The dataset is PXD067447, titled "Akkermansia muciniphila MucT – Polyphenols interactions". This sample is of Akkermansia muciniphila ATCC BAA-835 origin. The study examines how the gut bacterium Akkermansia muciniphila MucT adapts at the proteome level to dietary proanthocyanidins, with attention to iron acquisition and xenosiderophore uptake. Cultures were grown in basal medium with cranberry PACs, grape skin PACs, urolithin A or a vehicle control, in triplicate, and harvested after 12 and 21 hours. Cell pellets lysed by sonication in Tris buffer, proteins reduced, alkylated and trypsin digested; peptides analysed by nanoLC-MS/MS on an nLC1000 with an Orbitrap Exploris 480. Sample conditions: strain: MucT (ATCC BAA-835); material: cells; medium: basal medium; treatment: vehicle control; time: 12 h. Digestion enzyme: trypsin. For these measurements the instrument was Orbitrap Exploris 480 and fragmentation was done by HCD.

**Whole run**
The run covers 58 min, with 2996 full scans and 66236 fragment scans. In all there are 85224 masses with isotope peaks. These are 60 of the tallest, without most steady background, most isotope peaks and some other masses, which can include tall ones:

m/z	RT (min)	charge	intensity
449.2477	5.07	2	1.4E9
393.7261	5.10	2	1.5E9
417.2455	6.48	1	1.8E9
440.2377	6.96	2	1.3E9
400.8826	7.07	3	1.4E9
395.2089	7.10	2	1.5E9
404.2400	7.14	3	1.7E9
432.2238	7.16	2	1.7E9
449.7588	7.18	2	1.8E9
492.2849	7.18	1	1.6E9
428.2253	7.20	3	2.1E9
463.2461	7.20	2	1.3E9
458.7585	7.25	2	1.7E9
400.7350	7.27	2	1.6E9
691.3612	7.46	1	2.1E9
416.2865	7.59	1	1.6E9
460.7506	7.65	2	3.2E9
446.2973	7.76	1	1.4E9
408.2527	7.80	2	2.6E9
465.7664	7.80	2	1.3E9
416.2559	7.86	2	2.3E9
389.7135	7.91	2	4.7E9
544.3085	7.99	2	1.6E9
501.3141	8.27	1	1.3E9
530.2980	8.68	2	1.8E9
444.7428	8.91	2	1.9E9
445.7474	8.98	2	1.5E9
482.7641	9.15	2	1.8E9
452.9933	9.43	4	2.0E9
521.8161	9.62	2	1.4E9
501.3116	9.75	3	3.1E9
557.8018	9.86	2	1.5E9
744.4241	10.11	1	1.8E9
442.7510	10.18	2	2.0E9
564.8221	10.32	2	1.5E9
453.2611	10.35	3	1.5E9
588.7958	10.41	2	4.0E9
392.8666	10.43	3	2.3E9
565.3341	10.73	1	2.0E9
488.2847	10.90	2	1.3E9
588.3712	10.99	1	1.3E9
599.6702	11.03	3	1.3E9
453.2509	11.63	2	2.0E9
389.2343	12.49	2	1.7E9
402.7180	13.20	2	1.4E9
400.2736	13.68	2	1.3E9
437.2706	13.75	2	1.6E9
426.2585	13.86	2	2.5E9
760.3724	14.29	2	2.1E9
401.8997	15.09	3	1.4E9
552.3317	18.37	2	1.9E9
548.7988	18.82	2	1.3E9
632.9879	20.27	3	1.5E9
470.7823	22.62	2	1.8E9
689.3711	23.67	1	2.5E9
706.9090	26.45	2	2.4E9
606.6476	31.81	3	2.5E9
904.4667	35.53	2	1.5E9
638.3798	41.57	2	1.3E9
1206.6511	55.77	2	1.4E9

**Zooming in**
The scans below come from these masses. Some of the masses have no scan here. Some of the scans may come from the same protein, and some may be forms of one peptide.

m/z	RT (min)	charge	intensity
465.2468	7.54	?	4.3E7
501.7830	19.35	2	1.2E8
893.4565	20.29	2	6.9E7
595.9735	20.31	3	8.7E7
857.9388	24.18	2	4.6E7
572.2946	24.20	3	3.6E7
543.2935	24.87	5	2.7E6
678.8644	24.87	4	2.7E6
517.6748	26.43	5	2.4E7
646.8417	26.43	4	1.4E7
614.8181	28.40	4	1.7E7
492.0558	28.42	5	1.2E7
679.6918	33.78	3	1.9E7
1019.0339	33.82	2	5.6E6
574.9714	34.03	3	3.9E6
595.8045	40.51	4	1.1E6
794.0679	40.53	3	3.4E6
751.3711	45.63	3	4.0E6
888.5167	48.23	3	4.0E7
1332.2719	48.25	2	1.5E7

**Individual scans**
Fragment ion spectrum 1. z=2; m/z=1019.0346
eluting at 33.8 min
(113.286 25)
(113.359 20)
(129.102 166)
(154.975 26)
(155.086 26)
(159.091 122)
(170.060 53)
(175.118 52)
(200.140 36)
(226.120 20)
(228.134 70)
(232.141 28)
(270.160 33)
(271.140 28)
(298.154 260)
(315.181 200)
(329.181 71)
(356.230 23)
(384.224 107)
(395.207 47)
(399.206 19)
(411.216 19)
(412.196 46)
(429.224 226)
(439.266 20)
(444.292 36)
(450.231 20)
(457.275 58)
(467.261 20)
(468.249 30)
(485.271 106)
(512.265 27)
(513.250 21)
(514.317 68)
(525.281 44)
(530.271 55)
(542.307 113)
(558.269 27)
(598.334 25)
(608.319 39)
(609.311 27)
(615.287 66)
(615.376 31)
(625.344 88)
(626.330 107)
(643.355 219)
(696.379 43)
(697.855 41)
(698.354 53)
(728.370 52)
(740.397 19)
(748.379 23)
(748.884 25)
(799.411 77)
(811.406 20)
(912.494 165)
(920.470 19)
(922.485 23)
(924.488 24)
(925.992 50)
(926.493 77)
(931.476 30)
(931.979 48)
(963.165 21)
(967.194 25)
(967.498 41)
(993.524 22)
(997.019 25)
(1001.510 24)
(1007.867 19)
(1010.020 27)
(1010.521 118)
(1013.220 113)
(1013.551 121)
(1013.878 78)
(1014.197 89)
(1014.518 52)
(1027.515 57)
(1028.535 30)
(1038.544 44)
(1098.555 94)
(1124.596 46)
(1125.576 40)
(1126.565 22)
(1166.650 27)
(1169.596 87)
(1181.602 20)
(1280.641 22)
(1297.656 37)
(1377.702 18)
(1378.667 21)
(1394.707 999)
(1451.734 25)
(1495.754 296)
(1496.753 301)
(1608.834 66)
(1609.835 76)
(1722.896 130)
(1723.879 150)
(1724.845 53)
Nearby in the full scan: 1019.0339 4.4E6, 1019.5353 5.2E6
Candidates:
1) WKNITPQAADIALGYYGR [99%]
Source protein: Methylmalonyl-CoA carboxytransferase (Amuc_2034, B2UP73)
Annotated peaks:
y1: 175.118
y2: 232.141
y3: 395.207
y4: 558.269
y5: 615.287
y6: 728.370
y7: 799.411
y8: 912.494
y9: 1027.515
y10: 1098.555
y11: 1169.596
y12: 1297.656
y13: 1394.707
y13^2: 697.855
y14: 1495.754
y14^2: 748.379
y15: 1608.834
y16: 1722.896
y17^2: 925.992
b2: 315.181
b3: 429.224
b4: 542.307
b5: 643.355
b10: 1125.576
b17^2: 931.979
y12-NH3: 1280.641
b2-NH3: 298.154
b3-H2O: 411.216
b3-NH3: 412.196
b4-NH3: 525.281
b5-H2O: 625.344
b5-NH3: 626.330
b8-NH3: 922.485
b9-NH3: 993.524
a4: 514.317
precursor-H2O^2: 1010.020
precursor-NH3^2: 1010.521
int NI-CO: 200.140
int PQ: 226.120
int NI: 228.134
int QAA: 271.140
int NIT: 329.181
int KNI: 356.230
int KNIT: 457.275
Imm-W: 159.091
y13^2 iso1: 698.354
y14^2 iso1: 748.884
y17^2 iso1: 926.493
y14 iso1: 1496.753
y15 iso1: 1609.835
Further peaks fit a co-eluting peptide: LGPEEITRDIPNAGDEALKNLDHDGVIR [z=3] - y4 444.292, y6 696.379, y7 811.406, y8 924.488, b10 1124.596

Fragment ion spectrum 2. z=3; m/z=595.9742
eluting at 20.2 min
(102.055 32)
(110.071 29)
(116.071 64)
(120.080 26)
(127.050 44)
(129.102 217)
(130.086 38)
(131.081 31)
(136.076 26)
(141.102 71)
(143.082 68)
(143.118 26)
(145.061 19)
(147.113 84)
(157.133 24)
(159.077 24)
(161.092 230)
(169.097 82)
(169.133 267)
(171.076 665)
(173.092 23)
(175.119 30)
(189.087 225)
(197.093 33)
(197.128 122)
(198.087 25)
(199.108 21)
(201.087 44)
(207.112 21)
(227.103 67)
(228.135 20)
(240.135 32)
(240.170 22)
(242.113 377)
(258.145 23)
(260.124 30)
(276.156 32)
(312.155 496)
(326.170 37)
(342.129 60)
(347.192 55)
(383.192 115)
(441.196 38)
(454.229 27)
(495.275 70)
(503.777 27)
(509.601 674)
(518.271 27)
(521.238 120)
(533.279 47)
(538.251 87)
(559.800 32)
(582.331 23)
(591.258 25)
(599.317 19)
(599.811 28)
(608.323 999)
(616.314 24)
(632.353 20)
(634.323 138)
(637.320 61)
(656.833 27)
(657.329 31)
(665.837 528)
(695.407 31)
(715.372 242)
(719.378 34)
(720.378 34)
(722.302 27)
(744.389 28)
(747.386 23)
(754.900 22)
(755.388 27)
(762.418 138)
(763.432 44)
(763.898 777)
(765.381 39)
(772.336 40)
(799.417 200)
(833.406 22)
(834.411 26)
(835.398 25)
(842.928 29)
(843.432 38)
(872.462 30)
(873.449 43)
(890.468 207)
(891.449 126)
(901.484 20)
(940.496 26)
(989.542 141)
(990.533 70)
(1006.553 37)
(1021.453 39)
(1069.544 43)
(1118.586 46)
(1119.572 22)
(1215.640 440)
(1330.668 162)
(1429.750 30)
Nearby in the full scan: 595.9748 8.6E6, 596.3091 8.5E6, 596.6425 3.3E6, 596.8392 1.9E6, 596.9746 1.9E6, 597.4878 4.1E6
Candidates:
1) TSAPVDPEVQKLC(pam)AEK [75%]
Source protein: Methylmalonyl-CoA carboxytransferase (Amuc_2034, B2UP73), if the peptide is right
Annotated peaks:
y1: 147.113
y2: 276.156
y3: 347.192
y4: 521.238
y5: 634.323
y6: 762.418
y7: 890.468
y8: 989.542
y8^2: 495.275
y9: 1118.586
y9^2: 559.800
y10: 1215.640
y10^2: 608.323
y11: 1330.668
y11^2: 665.837
y12^2: 715.372
y13^2: 763.898
y13^3: 509.601
y14^2: 799.417
y14^3: 533.279
y15^2: 842.928
b2: 189.087
b3: 260.124
y1-H2O: 129.102
y1-NH3: 130.086
y2-H2O: 258.145
y5-H2O: 616.314
y7-H2O: 872.462
y7-NH3: 873.449
y10-H2O^2: 599.317
y10-NH3^2: 599.811
y11-H2O^2: 656.833
y11-NH3^2: 657.329
y13-H2O^2: 754.900
y13-NH3^2: 755.388
y15-NH3^2: 834.411
b2-H2O: 171.076
b3-H2O: 242.113
a2: 161.092
int SA-CO: 131.081
int AP-CO: 141.102
int SA: 159.077
int AP: 169.097
int PV-CO: 169.133
int AE-CO: 173.092
int PV: 197.128
int PE-CO: 199.108
int AE: 201.087
int PE: 227.103
int VQ: 228.135
int PVD: 312.155
int PEV: 326.170
int DPE: 342.129
int APVD: 383.192
int VDPE: 441.196
int PEVQ: 454.229
int PVDPE: 538.251
int PVDPEV: 637.320
int PEVQKL: 695.407
Imm-E: 102.055
y15^2 iso1: 843.432

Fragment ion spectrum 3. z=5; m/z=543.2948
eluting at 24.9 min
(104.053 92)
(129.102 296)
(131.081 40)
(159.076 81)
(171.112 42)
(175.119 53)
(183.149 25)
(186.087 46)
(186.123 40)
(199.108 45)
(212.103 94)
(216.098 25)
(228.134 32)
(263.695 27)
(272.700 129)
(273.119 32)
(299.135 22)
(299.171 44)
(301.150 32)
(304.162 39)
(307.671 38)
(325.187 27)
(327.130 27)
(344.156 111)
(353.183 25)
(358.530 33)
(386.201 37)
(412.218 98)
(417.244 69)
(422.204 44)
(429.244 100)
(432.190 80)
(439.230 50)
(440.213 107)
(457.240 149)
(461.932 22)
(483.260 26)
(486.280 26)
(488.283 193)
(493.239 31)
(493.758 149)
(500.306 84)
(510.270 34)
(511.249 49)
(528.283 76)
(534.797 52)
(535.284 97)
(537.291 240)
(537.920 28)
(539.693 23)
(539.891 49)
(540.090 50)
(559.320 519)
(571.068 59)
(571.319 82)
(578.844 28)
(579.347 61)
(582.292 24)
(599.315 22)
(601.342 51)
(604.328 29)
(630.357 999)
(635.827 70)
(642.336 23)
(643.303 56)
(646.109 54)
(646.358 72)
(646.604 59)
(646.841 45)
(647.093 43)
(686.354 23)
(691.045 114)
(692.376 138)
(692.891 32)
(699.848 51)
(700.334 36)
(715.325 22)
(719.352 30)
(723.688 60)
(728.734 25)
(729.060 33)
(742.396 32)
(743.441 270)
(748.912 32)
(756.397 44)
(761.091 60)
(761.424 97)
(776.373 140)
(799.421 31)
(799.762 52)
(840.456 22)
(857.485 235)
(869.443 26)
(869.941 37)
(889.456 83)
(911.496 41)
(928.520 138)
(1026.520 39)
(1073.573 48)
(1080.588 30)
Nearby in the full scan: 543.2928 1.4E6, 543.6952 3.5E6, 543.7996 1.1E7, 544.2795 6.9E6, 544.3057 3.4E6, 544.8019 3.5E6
Candidates:
1) MGKDPITCRPADLIKPGMEDLRKK [90%]
Source protein: Methylmalonyl-CoA carboxytransferase (Amuc_2034, B2UP73)
Annotated peaks:
y4^2: 272.700
y9: 1073.573
y9^2: 537.291
y9^3: 358.530
y10^2: 601.342
y18^3: 691.045
y19^3: 728.734
y20^3: 761.091
y21^3: 799.421
b4: 432.190
b6: 642.336
b12^2: 643.303
b13^2: 699.848
b14^2: 756.397
b20^3: 723.688
y1-H2O: 129.102
y9-H2O^2: 528.283
b9-NH3^2: 493.239
precursor-H2O^5: 539.693
precursor-NH3^5: 539.891
Imm-M: 104.053
precursor-NH3^5 iso1: 540.090
y20^3 iso1: 761.424
y21^3 iso1: 799.762
Further peaks fit a co-eluting peptide: ASANLAAALER [z=2] - b2 159.076, y1 175.119, y2 304.162, b4 344.156, y3 417.244, b5 457.240, y4 488.283, y5 559.320, b7 599.315, y6 630.357, y7 743.441, y8 857.485, y9 928.520

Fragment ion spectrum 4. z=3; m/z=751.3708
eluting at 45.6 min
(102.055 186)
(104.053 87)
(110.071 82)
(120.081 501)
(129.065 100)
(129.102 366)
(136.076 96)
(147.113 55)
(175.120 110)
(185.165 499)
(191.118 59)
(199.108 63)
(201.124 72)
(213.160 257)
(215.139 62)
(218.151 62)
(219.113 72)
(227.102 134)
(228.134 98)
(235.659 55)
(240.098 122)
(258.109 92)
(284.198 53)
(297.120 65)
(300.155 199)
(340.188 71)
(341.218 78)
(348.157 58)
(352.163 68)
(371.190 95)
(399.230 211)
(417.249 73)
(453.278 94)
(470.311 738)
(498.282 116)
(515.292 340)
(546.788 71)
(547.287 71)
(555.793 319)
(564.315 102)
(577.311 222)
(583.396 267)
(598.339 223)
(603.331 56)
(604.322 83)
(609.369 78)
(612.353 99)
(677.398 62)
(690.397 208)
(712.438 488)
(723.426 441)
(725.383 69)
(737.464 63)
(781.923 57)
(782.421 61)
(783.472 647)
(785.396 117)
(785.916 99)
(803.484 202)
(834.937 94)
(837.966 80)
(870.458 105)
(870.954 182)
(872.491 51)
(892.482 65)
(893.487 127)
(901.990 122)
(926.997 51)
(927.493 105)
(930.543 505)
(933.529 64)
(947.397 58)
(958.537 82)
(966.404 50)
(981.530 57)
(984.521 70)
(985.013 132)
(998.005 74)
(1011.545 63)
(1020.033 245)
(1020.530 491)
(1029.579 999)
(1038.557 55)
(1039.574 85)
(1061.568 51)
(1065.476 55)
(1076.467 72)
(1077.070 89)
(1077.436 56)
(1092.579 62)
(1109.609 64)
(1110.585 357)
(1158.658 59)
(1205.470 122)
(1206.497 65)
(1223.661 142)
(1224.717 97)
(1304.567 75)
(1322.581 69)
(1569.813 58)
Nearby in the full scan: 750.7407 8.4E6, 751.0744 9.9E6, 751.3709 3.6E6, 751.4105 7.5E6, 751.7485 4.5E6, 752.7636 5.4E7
Candidates:
1) EQGMEDKFEEVFAEIPVVR [99%]
Source protein: Methylmalonyl-CoA carboxytransferase (Amuc_2034, B2UP73)
Annotated peaks:
y1: 175.120
y4: 470.311
y4^2: 235.659
y5: 583.396
y6: 712.438
y7: 783.472
y8: 930.543
y10: 1158.658
y17^2: 998.005
b2: 258.109
y4-NH3: 453.278
b2-H2O: 240.098
b3-H2O: 297.120
b8-H2O: 947.397
a1: 102.055
int EIP: 340.188
int FAE: 348.157
Imm-M: 104.053
Imm-F: 120.081
Further peaks fit a co-eluting peptide: VLADLAVSDEKAFDVIFAQAK [z=3] - y1 147.113, b2 213.160, y2 218.151, b3 284.198, y4 417.249, y5 564.315, y6 677.398, y10 1109.609

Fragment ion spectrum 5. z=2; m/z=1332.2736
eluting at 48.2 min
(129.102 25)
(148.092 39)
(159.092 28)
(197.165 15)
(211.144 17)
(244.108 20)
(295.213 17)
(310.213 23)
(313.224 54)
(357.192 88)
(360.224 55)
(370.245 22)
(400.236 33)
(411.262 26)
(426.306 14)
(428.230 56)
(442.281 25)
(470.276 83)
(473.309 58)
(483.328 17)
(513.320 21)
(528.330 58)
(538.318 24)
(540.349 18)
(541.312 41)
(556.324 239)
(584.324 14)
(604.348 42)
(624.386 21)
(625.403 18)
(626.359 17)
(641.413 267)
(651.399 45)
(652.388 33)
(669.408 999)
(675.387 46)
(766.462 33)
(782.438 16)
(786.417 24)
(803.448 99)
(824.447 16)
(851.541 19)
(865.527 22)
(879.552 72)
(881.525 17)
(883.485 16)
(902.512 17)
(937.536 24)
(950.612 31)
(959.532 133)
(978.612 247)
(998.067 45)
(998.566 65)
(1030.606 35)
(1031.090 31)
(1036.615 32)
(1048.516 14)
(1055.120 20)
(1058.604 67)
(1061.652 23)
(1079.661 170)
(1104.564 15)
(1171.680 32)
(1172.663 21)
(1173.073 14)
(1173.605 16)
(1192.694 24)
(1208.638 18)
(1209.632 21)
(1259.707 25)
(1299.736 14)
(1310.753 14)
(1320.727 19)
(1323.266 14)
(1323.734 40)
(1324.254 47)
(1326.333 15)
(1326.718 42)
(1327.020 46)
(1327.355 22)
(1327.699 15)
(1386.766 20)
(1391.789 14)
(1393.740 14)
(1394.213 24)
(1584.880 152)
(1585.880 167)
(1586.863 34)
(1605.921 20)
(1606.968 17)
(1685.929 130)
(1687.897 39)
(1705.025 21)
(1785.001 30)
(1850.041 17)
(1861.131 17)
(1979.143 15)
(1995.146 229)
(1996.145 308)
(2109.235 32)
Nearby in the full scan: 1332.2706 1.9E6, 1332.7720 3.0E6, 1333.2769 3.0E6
Candidates:
1) KALGWIPLVTPTSQIVGVQAMLNVK [99%]
Source protein: Methylmalonyl-CoA carboxytransferase (Amuc_2034, B2UP73)
Annotated peaks:
y3: 360.224
y4: 473.309
y5: 604.348
y6: 675.387
y7: 803.448
y8: 902.512
y9: 959.532
y10: 1058.604
y11: 1171.680
y12: 1299.736
y13: 1386.766
y15: 1584.880
y16: 1685.929
y17: 1785.001
y19: 1995.146
y19^2: 998.067
b3: 313.224
b4: 370.245
b5: 556.324
b6: 669.408
b7: 766.462
b8: 879.552
b9: 978.612
b10: 1079.661
b15: 1605.921
b16: 1705.025
b17^2: 881.525
b20^2: 1030.606
y1-H2O: 129.102
y7-NH3: 786.417
y24-NH3^2: 1259.707
b3-H2O: 295.213
b5-H2O: 538.318
b6-H2O: 651.399
b6-NH3: 652.388
b10-H2O: 1061.652
a5: 528.330
a6: 641.413
precursor-H2O^2: 1323.266
int IP: 211.144
int GW: 244.108
int PLV: 310.213
int LGW: 357.192
int PLVT: 411.262
int ALGW: 428.230
int LGWI: 470.276
Imm-W: 159.092
y19^2 iso1: 998.566
y15 iso1: 1585.880
y19 iso1: 1996.145

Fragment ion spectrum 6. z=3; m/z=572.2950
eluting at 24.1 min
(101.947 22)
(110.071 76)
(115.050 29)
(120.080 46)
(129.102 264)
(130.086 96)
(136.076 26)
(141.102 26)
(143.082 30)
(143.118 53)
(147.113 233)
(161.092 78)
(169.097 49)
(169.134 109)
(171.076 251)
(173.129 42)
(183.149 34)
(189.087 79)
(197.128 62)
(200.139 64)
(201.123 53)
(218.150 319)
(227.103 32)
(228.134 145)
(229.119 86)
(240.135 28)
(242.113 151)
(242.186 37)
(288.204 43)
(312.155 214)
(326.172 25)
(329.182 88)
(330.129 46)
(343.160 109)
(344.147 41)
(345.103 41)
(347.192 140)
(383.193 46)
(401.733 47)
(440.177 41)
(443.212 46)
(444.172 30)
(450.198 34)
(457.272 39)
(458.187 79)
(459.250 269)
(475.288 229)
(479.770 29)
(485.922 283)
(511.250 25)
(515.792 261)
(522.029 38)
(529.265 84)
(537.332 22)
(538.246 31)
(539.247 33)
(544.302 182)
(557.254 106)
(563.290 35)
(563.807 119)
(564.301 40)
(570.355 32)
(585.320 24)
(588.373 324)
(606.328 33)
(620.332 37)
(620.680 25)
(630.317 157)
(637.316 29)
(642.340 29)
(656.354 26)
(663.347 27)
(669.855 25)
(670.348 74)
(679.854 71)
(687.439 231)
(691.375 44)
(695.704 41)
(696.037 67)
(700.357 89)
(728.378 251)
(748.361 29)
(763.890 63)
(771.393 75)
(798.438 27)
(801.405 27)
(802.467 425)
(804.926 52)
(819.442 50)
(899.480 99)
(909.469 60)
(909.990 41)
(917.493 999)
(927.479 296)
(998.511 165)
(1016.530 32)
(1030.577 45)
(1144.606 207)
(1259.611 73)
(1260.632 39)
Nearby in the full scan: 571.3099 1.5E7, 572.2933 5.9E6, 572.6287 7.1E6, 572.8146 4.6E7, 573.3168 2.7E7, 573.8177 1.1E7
Candidates:
1) TSAPVDPEVQKLCAEK [90%]
2) TSAPVDPEVQKLCEAK [5%]
The order of two neighbouring residues is in doubt.
Source protein: Methylmalonyl-CoA carboxytransferase (Amuc_2034, B2UP73)
Annotated peaks (best match):
y1: 147.113
y3: 347.192
y4: 450.198
y5: 563.290
y6: 691.375
y7: 819.442
y10: 1144.606
y11: 1259.611
y11^2: 630.317
y12^2: 679.854
y13^2: 728.378
y13^3: 485.922
y14^2: 763.890
b2: 189.087
y1-H2O: 129.102
y1-NH3: 130.086
y3-H2O: 329.182
y10-H2O^2: 563.807
y10-NH3^2: 564.301
b2-H2O: 171.076
b3-H2O: 242.113
a2: 161.092
int PVD: 312.155
int PEV: 326.172
int APVD: 383.193
int PVDPE: 538.246
int PVDPEV: 637.316
Further peaks fit a co-eluting peptide: GGIDDVLKEAK [z=2] - b2 115.050, y2 218.150, b3 228.134, b4 343.160, b5 458.187, y4 475.288, b6 557.254, y5 588.373, y6 687.439, b8 798.438, y7 802.467, y8 917.493, b9 927.479, b10 998.511, y9 1030.577

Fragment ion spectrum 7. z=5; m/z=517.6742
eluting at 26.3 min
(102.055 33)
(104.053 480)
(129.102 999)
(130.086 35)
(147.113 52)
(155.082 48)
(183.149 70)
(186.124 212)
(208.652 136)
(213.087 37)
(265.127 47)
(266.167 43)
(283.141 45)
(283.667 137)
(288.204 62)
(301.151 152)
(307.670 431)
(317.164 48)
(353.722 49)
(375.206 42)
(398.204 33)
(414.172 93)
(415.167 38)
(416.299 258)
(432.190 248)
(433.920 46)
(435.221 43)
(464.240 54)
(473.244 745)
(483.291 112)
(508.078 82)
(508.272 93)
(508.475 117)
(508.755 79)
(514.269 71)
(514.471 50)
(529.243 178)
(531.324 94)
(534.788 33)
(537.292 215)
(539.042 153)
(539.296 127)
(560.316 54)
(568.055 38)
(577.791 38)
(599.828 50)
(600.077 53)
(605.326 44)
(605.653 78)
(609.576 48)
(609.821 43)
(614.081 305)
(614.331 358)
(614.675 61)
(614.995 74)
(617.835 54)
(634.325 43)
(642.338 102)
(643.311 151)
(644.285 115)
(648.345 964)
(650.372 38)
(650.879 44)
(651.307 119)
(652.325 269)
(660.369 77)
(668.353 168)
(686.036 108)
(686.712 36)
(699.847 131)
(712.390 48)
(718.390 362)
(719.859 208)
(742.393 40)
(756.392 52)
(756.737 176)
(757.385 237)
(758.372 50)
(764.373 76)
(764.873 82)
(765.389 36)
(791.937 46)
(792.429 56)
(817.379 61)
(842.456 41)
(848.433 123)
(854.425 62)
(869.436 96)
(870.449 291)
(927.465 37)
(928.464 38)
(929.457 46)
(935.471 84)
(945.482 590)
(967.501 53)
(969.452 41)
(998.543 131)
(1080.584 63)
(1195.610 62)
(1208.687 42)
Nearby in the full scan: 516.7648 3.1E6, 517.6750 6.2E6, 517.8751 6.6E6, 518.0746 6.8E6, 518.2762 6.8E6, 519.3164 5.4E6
Relative to scan 3, this peptide measures about 128.10 Da lighter. Recurring here: scan 3's b4, b12^2, b13^2 and b14^2. Shifted by that mass, divided by the ion's charge: scan 3's y4^2 to 208.652 (y3^2 here), y9 to 945.482 (y8 here), y9^2 to 473.244 (y8^2 here), y10^2 to 537.292 (y9^2 here), y18^3 to 648.345 (y17^3 here).
Candidates:
1) MGKDPITCRPADLIKPGMEDLRK [99%]
Source protein: Methylmalonyl-CoA carboxytransferase (Amuc_2034, B2UP73)
Annotated peaks:
y1: 147.113
y3: 416.299
y3^2: 208.652
y4: 531.324
y4^2: 266.167
y5: 660.369
y7: 848.433
y8: 945.482
y8^2: 473.244
y9^2: 537.292
y11^2: 650.372
y11^3: 433.920
y14^2: 791.937
y17^3: 648.345
y18^3: 686.036
y19^3: 718.390
y20^3: 756.737
b3: 317.164
b4: 432.190
b5: 529.243
b5^2: 265.127
b12^2: 643.311
b13^2: 699.847
b14^2: 756.392
y1-H2O: 129.102
y1-NH3: 130.086
y8-H2O: 927.465
y8-NH3: 928.464
y8-H2O^2: 464.240
b4-NH3: 415.167
precursor-NH3^5: 514.269
int PG: 155.082
int GK: 186.124
int DP: 213.087
int GKD: 301.151
int GKDP: 398.204
int PITCRP: 668.353
Imm-E: 102.055
Imm-M: 104.053
precursor-NH3^5 iso1: 514.471
y11^2 iso1: 650.879

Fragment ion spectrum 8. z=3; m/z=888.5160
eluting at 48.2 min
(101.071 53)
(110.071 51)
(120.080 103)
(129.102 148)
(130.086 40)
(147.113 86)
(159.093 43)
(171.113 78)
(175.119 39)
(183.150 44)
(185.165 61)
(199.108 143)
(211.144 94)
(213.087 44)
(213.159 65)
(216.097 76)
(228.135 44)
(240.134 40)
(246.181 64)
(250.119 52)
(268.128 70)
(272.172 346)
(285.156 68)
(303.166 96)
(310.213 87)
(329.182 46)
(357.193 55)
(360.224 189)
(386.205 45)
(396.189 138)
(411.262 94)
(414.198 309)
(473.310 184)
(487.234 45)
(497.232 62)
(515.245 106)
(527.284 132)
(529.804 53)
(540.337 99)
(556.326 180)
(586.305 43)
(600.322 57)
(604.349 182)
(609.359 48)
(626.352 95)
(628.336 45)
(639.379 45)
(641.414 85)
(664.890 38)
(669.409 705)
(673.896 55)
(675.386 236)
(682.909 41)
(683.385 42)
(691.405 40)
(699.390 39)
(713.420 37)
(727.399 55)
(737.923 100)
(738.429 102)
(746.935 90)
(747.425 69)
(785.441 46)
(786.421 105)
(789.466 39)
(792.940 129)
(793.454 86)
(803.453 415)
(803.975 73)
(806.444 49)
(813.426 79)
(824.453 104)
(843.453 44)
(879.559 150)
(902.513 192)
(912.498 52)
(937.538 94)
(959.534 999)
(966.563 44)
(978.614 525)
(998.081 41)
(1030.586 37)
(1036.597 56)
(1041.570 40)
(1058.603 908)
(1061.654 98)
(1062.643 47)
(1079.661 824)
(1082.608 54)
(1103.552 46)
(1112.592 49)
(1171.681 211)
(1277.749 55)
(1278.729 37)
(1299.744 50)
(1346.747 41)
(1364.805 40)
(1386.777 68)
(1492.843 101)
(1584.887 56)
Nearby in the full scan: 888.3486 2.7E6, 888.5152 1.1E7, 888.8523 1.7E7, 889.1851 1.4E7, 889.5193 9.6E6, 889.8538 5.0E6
The same neutral mass as scan 5, at another charge and at about the same time. Shared peaks include that scan's y8, y9, y10, y11, y12, y13, y15 and y19^2.
Candidates:
1) KALGWIPLVTPTSQIVGVQAMLNVK [99%]
Source protein: Methylmalonyl-CoA carboxytransferase (Amuc_2034, B2UP73)
Annotated peaks:
y1: 147.113
y2: 246.181
y3: 360.224
y4: 473.310
y5: 604.349
y6: 675.386
y7: 803.453
y8: 902.513
y9: 959.534
y10: 1058.603
y10^2: 529.804
y11: 1171.681
y12: 1299.744
y13: 1386.777
y15: 1584.887
y15^2: 792.940
y16^2: 843.453
y19^2: 998.081
b5: 556.326
b6: 669.409
b8: 879.559
b9: 978.614
b10: 1079.661
b10^2: 540.337
b12: 1277.749
b12^2: 639.379
b13: 1364.805
b13^2: 682.909
b14: 1492.843
b14^2: 746.935
b20^2: 1030.586
y1-H2O: 129.102
y1-NH3: 130.086
y7-NH3: 786.421
y10-NH3: 1041.570
b10-H2O: 1061.654
b10-NH3: 1062.643
b13-H2O^2: 673.896
b14-H2O^2: 737.923
b14-NH3^2: 738.429
a6: 641.414
int LG: 171.113
int IP-CO: 183.150
int LV-CO: 185.165
int TP: 199.108
int IP: 211.144
int LV: 213.159
int SQ: 216.097
int VQ: 228.135
int GVQ: 285.156
int PLV: 310.213
int SQI: 329.182
int LGW: 357.193
int PLVT: 411.262
int PTSQ: 414.198
int PTSQI: 527.284
int PLVTPT: 609.359
int PTSQIV: 626.352
Imm-Q: 101.071
Imm-W: 159.093

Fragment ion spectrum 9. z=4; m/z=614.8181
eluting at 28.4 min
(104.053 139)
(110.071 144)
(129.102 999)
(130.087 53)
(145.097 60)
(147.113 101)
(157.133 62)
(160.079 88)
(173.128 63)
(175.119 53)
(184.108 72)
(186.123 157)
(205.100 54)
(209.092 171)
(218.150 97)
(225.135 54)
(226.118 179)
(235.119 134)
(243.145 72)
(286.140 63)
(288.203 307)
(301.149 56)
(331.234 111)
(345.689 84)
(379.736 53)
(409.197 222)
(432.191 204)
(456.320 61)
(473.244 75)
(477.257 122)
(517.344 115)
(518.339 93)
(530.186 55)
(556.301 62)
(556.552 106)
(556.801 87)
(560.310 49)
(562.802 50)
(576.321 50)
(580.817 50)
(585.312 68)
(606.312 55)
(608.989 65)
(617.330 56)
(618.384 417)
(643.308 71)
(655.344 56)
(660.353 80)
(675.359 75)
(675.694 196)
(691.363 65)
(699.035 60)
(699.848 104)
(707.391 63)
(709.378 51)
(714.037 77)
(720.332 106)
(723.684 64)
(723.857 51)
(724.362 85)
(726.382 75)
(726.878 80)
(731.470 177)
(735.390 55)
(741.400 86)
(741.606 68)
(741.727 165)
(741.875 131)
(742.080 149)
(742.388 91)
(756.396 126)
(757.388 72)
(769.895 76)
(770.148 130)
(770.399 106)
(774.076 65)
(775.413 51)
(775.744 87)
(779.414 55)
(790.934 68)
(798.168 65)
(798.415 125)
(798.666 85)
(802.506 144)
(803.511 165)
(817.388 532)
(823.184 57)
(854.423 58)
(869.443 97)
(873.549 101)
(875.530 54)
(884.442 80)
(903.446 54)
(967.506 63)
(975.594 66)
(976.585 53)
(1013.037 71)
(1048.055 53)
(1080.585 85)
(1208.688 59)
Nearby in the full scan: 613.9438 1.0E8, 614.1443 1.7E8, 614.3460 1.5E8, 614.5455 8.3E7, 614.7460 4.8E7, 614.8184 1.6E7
Relative to scan 7, this peptide measures about 128.09 Da lighter. Recurring here: that scan's b4, b12^2, b13^2 and b14^2. Shifted by that mass, divided by the ion's charge: that scan's y3 to 288.203 (y2 here), y7 to 720.332 (y6 here), y8 to 817.388 (y7 here), y8^2 to 409.197 (y7^2 here), y9^2 to 473.244 (y8^2 here).
Candidates:
1) MGKDPITCRPADLIKPGMEDLR [90%]
Source protein: Methylmalonyl-CoA carboxytransferase (Amuc_2034, B2UP73)
Annotated peaks:
y1: 175.119
y2: 288.203
y6: 720.332
y7: 817.388
y7^2: 409.197
y8^2: 473.244
y18^2: 1013.037
y18^3: 675.694
y19^3: 714.037
y21^3: 775.744
b4: 432.191
b12^2: 643.308
b13^2: 699.848
b14^2: 756.396
b20^3: 723.684
int GKD: 301.149
Imm-M: 104.053
Further peaks fit a co-eluting peptide: NKPHVNVGTIGHVDHGKTSLTAAITSVLAK [z=5] - y1 147.113, y2 218.150, b2 243.145, y3 331.234, b4 477.257, y6 618.384, y7 731.470, y8 802.506

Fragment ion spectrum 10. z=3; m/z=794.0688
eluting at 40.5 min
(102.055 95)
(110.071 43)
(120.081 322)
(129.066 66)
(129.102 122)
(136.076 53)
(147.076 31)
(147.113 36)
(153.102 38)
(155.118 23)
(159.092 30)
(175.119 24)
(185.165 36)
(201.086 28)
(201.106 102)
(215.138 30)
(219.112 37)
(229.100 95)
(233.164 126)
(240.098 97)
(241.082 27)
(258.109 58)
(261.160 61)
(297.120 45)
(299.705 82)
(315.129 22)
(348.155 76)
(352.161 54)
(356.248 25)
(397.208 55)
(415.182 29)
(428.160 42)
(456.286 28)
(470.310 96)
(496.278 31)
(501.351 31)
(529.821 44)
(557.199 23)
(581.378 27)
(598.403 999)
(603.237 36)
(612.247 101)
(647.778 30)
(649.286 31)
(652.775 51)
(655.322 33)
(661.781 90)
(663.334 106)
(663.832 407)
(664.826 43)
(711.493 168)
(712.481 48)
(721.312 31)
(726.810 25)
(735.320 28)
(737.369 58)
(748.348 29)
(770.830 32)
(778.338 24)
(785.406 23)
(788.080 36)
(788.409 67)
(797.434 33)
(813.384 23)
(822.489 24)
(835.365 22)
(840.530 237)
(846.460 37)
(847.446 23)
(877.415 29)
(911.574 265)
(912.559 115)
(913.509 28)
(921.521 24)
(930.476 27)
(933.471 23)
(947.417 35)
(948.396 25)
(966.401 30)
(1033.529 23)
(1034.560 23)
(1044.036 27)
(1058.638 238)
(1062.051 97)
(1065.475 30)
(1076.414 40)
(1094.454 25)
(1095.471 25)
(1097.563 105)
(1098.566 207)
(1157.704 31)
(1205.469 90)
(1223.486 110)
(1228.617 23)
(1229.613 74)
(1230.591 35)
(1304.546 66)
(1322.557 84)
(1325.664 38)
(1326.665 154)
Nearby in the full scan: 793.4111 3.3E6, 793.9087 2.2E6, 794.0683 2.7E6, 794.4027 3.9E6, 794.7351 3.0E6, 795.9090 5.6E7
Against scan 4, this peptide measures about 128.09 Da heavier. The peaks in common include scan 4's b2. Shifted by that mass, divided by the ion's charge: that scan's y4 to 598.403 (y5 here), y4^2 to 299.705 (y5^2 here), y5 to 711.493 (y6 here), y6 to 840.530 (y7 here), y7 to 911.574 (y8 here).
Candidates:
1) EQGMEDKFEEVFAEIPVVRK [99%]
Source protein: Methylmalonyl-CoA carboxytransferase (Amuc_2034, B2UP73)
Annotated peaks:
y1: 147.113
y4: 501.351
y5: 598.403
y5^2: 299.705
y6: 711.493
y6^2: 356.248
y7: 840.530
y8: 911.574
y8^2: 456.286
y9: 1058.638
y9^2: 529.821
y10: 1157.704
y17^2: 1033.529
y18^2: 1062.051
b2: 258.109
b3: 315.129
b9: 1094.454
b10: 1223.486
b10^2: 612.247
b11: 1322.557
b11^2: 661.781
b12^2: 735.320
b13^2: 770.830
b14^2: 835.365
y1-H2O: 129.102
y5-NH3: 581.378
b2-H2O: 240.098
b2-NH3: 241.082
b3-H2O: 297.120
b4-H2O: 428.160
b5-H2O: 557.199
b10-H2O: 1205.469
b10-H2O^2: 603.237
b11-H2O: 1304.546
b11-H2O^2: 652.775
b12-NH3^2: 726.810
a1: 102.055
int AE: 201.086
int FA: 219.112
int FAE: 348.155
Imm-F: 120.081
Further peaks fit a co-eluting peptide: IFPMWNSTIVSYK [z=2] - b2 261.160, y3 397.208, y4 496.278, y9 1097.563, y11 1325.664

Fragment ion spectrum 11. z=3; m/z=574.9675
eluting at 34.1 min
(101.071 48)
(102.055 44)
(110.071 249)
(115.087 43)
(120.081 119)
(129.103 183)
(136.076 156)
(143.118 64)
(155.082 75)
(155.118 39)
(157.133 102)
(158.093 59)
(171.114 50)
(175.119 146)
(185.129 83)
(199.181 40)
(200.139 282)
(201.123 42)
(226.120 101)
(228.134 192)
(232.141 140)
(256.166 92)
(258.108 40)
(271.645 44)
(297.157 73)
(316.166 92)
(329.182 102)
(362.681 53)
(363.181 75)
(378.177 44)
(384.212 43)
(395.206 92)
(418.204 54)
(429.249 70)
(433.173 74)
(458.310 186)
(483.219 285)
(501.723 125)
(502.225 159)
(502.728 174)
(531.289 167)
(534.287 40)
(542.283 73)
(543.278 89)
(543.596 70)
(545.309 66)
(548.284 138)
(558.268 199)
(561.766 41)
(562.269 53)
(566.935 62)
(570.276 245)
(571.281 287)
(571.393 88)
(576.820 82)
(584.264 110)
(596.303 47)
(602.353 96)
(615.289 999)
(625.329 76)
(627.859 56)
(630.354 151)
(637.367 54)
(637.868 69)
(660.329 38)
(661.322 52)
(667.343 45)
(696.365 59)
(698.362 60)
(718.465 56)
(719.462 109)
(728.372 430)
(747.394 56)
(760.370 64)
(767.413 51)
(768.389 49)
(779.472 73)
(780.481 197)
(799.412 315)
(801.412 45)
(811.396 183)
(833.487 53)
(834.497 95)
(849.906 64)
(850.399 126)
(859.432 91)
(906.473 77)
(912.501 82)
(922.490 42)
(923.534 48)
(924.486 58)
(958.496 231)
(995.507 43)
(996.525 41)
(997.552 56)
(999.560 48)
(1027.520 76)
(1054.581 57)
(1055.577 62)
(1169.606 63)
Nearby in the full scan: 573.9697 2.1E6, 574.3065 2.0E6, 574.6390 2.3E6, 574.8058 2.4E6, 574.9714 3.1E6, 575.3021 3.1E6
Compared with scan 1, this peptide measures about 314.17 Da lighter. Recurring here: scan 1's y3, y4, y5, y6, y7, y8, y9 and y11. Shifted by that mass: that scan's b4 to 228.134 (b2 here), b5 to 329.182 (b3 here), b10 to 811.396 (b8 here).
Candidates:
1) NITPQAADIALGYYGR [99%]
Source protein: Methylmalonyl-CoA carboxytransferase (Amuc_2034, B2UP73)
Annotated peaks:
y1: 175.119
y2: 232.141
y3: 395.206
y4: 558.268
y5: 615.289
y6: 728.372
y7: 799.412
y8: 912.501
y9: 1027.520
y11: 1169.606
b2: 228.134
b3: 329.182
b6: 625.329
b7: 696.365
b8: 811.396
b9: 924.486
b10: 995.507
y1-NH3: 158.093
y3-NH3: 378.177
b9-H2O: 906.473
a2: 200.139
int AAD: 258.108
int PQA: 297.157
int PQAAD: 483.219
int PQAADI: 596.303
Imm-Q: 101.071
Imm-Y: 136.076
Further peaks fit a co-eluting peptide: FREHPGYDFLGILR [z=3] - y4 458.310, b4 570.276, y5 571.393, y6 718.465, y7 833.487

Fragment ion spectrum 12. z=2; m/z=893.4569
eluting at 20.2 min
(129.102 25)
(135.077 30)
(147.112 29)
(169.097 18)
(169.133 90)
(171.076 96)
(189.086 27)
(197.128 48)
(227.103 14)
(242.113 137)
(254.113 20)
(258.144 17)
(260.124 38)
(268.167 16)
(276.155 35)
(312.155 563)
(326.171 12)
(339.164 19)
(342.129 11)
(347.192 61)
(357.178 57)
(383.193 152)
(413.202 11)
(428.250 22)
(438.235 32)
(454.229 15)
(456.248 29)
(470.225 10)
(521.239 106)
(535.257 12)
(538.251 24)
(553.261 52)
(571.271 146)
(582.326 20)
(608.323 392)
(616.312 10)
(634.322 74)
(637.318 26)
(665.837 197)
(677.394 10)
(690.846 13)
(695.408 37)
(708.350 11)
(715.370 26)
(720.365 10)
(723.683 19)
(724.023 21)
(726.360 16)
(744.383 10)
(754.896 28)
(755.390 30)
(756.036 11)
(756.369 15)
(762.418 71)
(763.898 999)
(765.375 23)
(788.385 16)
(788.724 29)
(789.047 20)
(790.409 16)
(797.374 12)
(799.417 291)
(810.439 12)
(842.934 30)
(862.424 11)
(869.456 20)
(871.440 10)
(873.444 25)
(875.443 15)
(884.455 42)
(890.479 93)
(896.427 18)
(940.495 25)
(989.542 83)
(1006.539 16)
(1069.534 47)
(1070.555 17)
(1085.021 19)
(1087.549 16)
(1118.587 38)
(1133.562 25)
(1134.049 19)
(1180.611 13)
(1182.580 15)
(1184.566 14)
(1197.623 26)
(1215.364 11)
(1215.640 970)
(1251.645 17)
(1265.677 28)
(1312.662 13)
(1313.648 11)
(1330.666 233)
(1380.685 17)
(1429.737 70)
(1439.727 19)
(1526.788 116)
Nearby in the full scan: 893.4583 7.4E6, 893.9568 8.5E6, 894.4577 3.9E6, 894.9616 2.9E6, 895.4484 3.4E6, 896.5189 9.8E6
Against scan 6, this peptide measures about 71.04 Da heavier. Shared peaks include that scan's b2, y1 and y3. Moved by the same mass: scan 6's y4 to 521.239, y5 to 634.322, y6 to 762.418, y7 to 890.479, y10 to 1215.640.
Candidates:
1) TSAPVDPEVQKLC(pam)AEK [90%]
Source protein: Methylmalonyl-CoA carboxytransferase (Amuc_2034, B2UP73)
Annotated peaks:
y1: 147.112
y2: 276.155
y3: 347.192
y4: 521.239
y5: 634.322
y6: 762.418
y7: 890.479
y8: 989.542
y9: 1118.587
y10: 1215.640
y10^2: 608.323
y11: 1330.666
y11^2: 665.837
y12: 1429.737
y12^2: 715.370
y13: 1526.788
y13^2: 763.898
y14^2: 799.417
y15^2: 842.934
b2: 189.086
b3: 260.124
b4: 357.178
b5: 456.248
b6: 571.271
b8: 797.374
b9: 896.427
b12: 1265.677
b13: 1439.727
b13^2: 720.365
y1-H2O: 129.102
y2-H2O: 258.144
y5-H2O: 616.312
y7-NH3: 873.444
y10-H2O: 1197.623
y11-H2O: 1312.662
y11-NH3: 1313.648
y13-H2O^2: 754.896
y13-NH3^2: 755.390
y14-H2O^2: 790.409
b2-H2O: 171.076
b3-H2O: 242.113
b4-H2O: 339.164
b5-H2O: 438.235
b6-H2O: 553.261
a5: 428.250
precursor-H2O^2: 884.455
int AP: 169.097
int PV-CO: 169.133
int PV: 197.128
int PE: 227.103
int APV: 268.167
int PVD: 312.155
int PEV: 326.171
int DPE: 342.129
int APVD: 383.193
int PEVQ: 454.229
int PVDPE: 538.251
int PEVQK: 582.326
int PVDPEV: 637.318
int PEVQKL: 695.408

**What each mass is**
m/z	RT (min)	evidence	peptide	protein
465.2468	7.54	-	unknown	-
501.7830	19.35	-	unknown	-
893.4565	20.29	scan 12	TSAPVDPEVQKLC(pam)AEK	Methylmalonyl-CoA carboxytransferase (B2UP73)
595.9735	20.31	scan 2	TSAPVDPEVQKLC(pam)AEK (uncertain)	Methylmalonyl-CoA carboxytransferase (B2UP73), if the peptide is right
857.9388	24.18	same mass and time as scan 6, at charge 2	TSAPVDPEVQKLCAEK	Methylmalonyl-CoA carboxytransferase (B2UP73)
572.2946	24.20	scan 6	TSAPVDPEVQKLCAEK	Methylmalonyl-CoA carboxytransferase (B2UP73)
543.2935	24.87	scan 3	MGKDPITCRPADLIKPGMEDLRKK	Methylmalonyl-CoA carboxytransferase (B2UP73)
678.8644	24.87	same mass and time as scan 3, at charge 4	MGKDPITCRPADLIKPGMEDLRKK	Methylmalonyl-CoA carboxytransferase (B2UP73)
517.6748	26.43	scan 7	MGKDPITCRPADLIKPGMEDLRK	Methylmalonyl-CoA carboxytransferase (B2UP73)
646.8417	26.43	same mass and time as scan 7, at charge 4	MGKDPITCRPADLIKPGMEDLRK	Methylmalonyl-CoA carboxytransferase (B2UP73)
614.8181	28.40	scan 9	MGKDPITCRPADLIKPGMEDLR	Methylmalonyl-CoA carboxytransferase (B2UP73)
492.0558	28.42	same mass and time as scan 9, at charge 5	MGKDPITCRPADLIKPGMEDLR	Methylmalonyl-CoA carboxytransferase (B2UP73)
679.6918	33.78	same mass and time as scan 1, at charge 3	WKNITPQAADIALGYYGR	Methylmalonyl-CoA carboxytransferase (B2UP73)
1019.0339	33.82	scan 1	WKNITPQAADIALGYYGR	Methylmalonyl-CoA carboxytransferase (B2UP73)
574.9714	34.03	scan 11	NITPQAADIALGYYGR	Methylmalonyl-CoA carboxytransferase (B2UP73)
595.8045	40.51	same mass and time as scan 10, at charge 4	EQGMEDKFEEVFAEIPVVRK	Methylmalonyl-CoA carboxytransferase (B2UP73)
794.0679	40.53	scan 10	EQGMEDKFEEVFAEIPVVRK	Methylmalonyl-CoA carboxytransferase (B2UP73)
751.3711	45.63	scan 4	EQGMEDKFEEVFAEIPVVR	Methylmalonyl-CoA carboxytransferase (B2UP73)
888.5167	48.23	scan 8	KALGWIPLVTPTSQIVGVQAMLNVK	Methylmalonyl-CoA carboxytransferase (B2UP73)
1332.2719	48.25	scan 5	KALGWIPLVTPTSQIVGVQAMLNVK	Methylmalonyl-CoA carboxytransferase (B2UP73)

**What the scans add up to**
- Scans 1, 3, 4, 5, 6, 7, 8, 9, 10, 11 and 12: 9 peptides of Methylmalonyl-CoA carboxytransferase (Amuc_2034, B2UP73). These scans cover residues 311-354 and 358-415 of its 507 residues. Scan 2 may belong here too.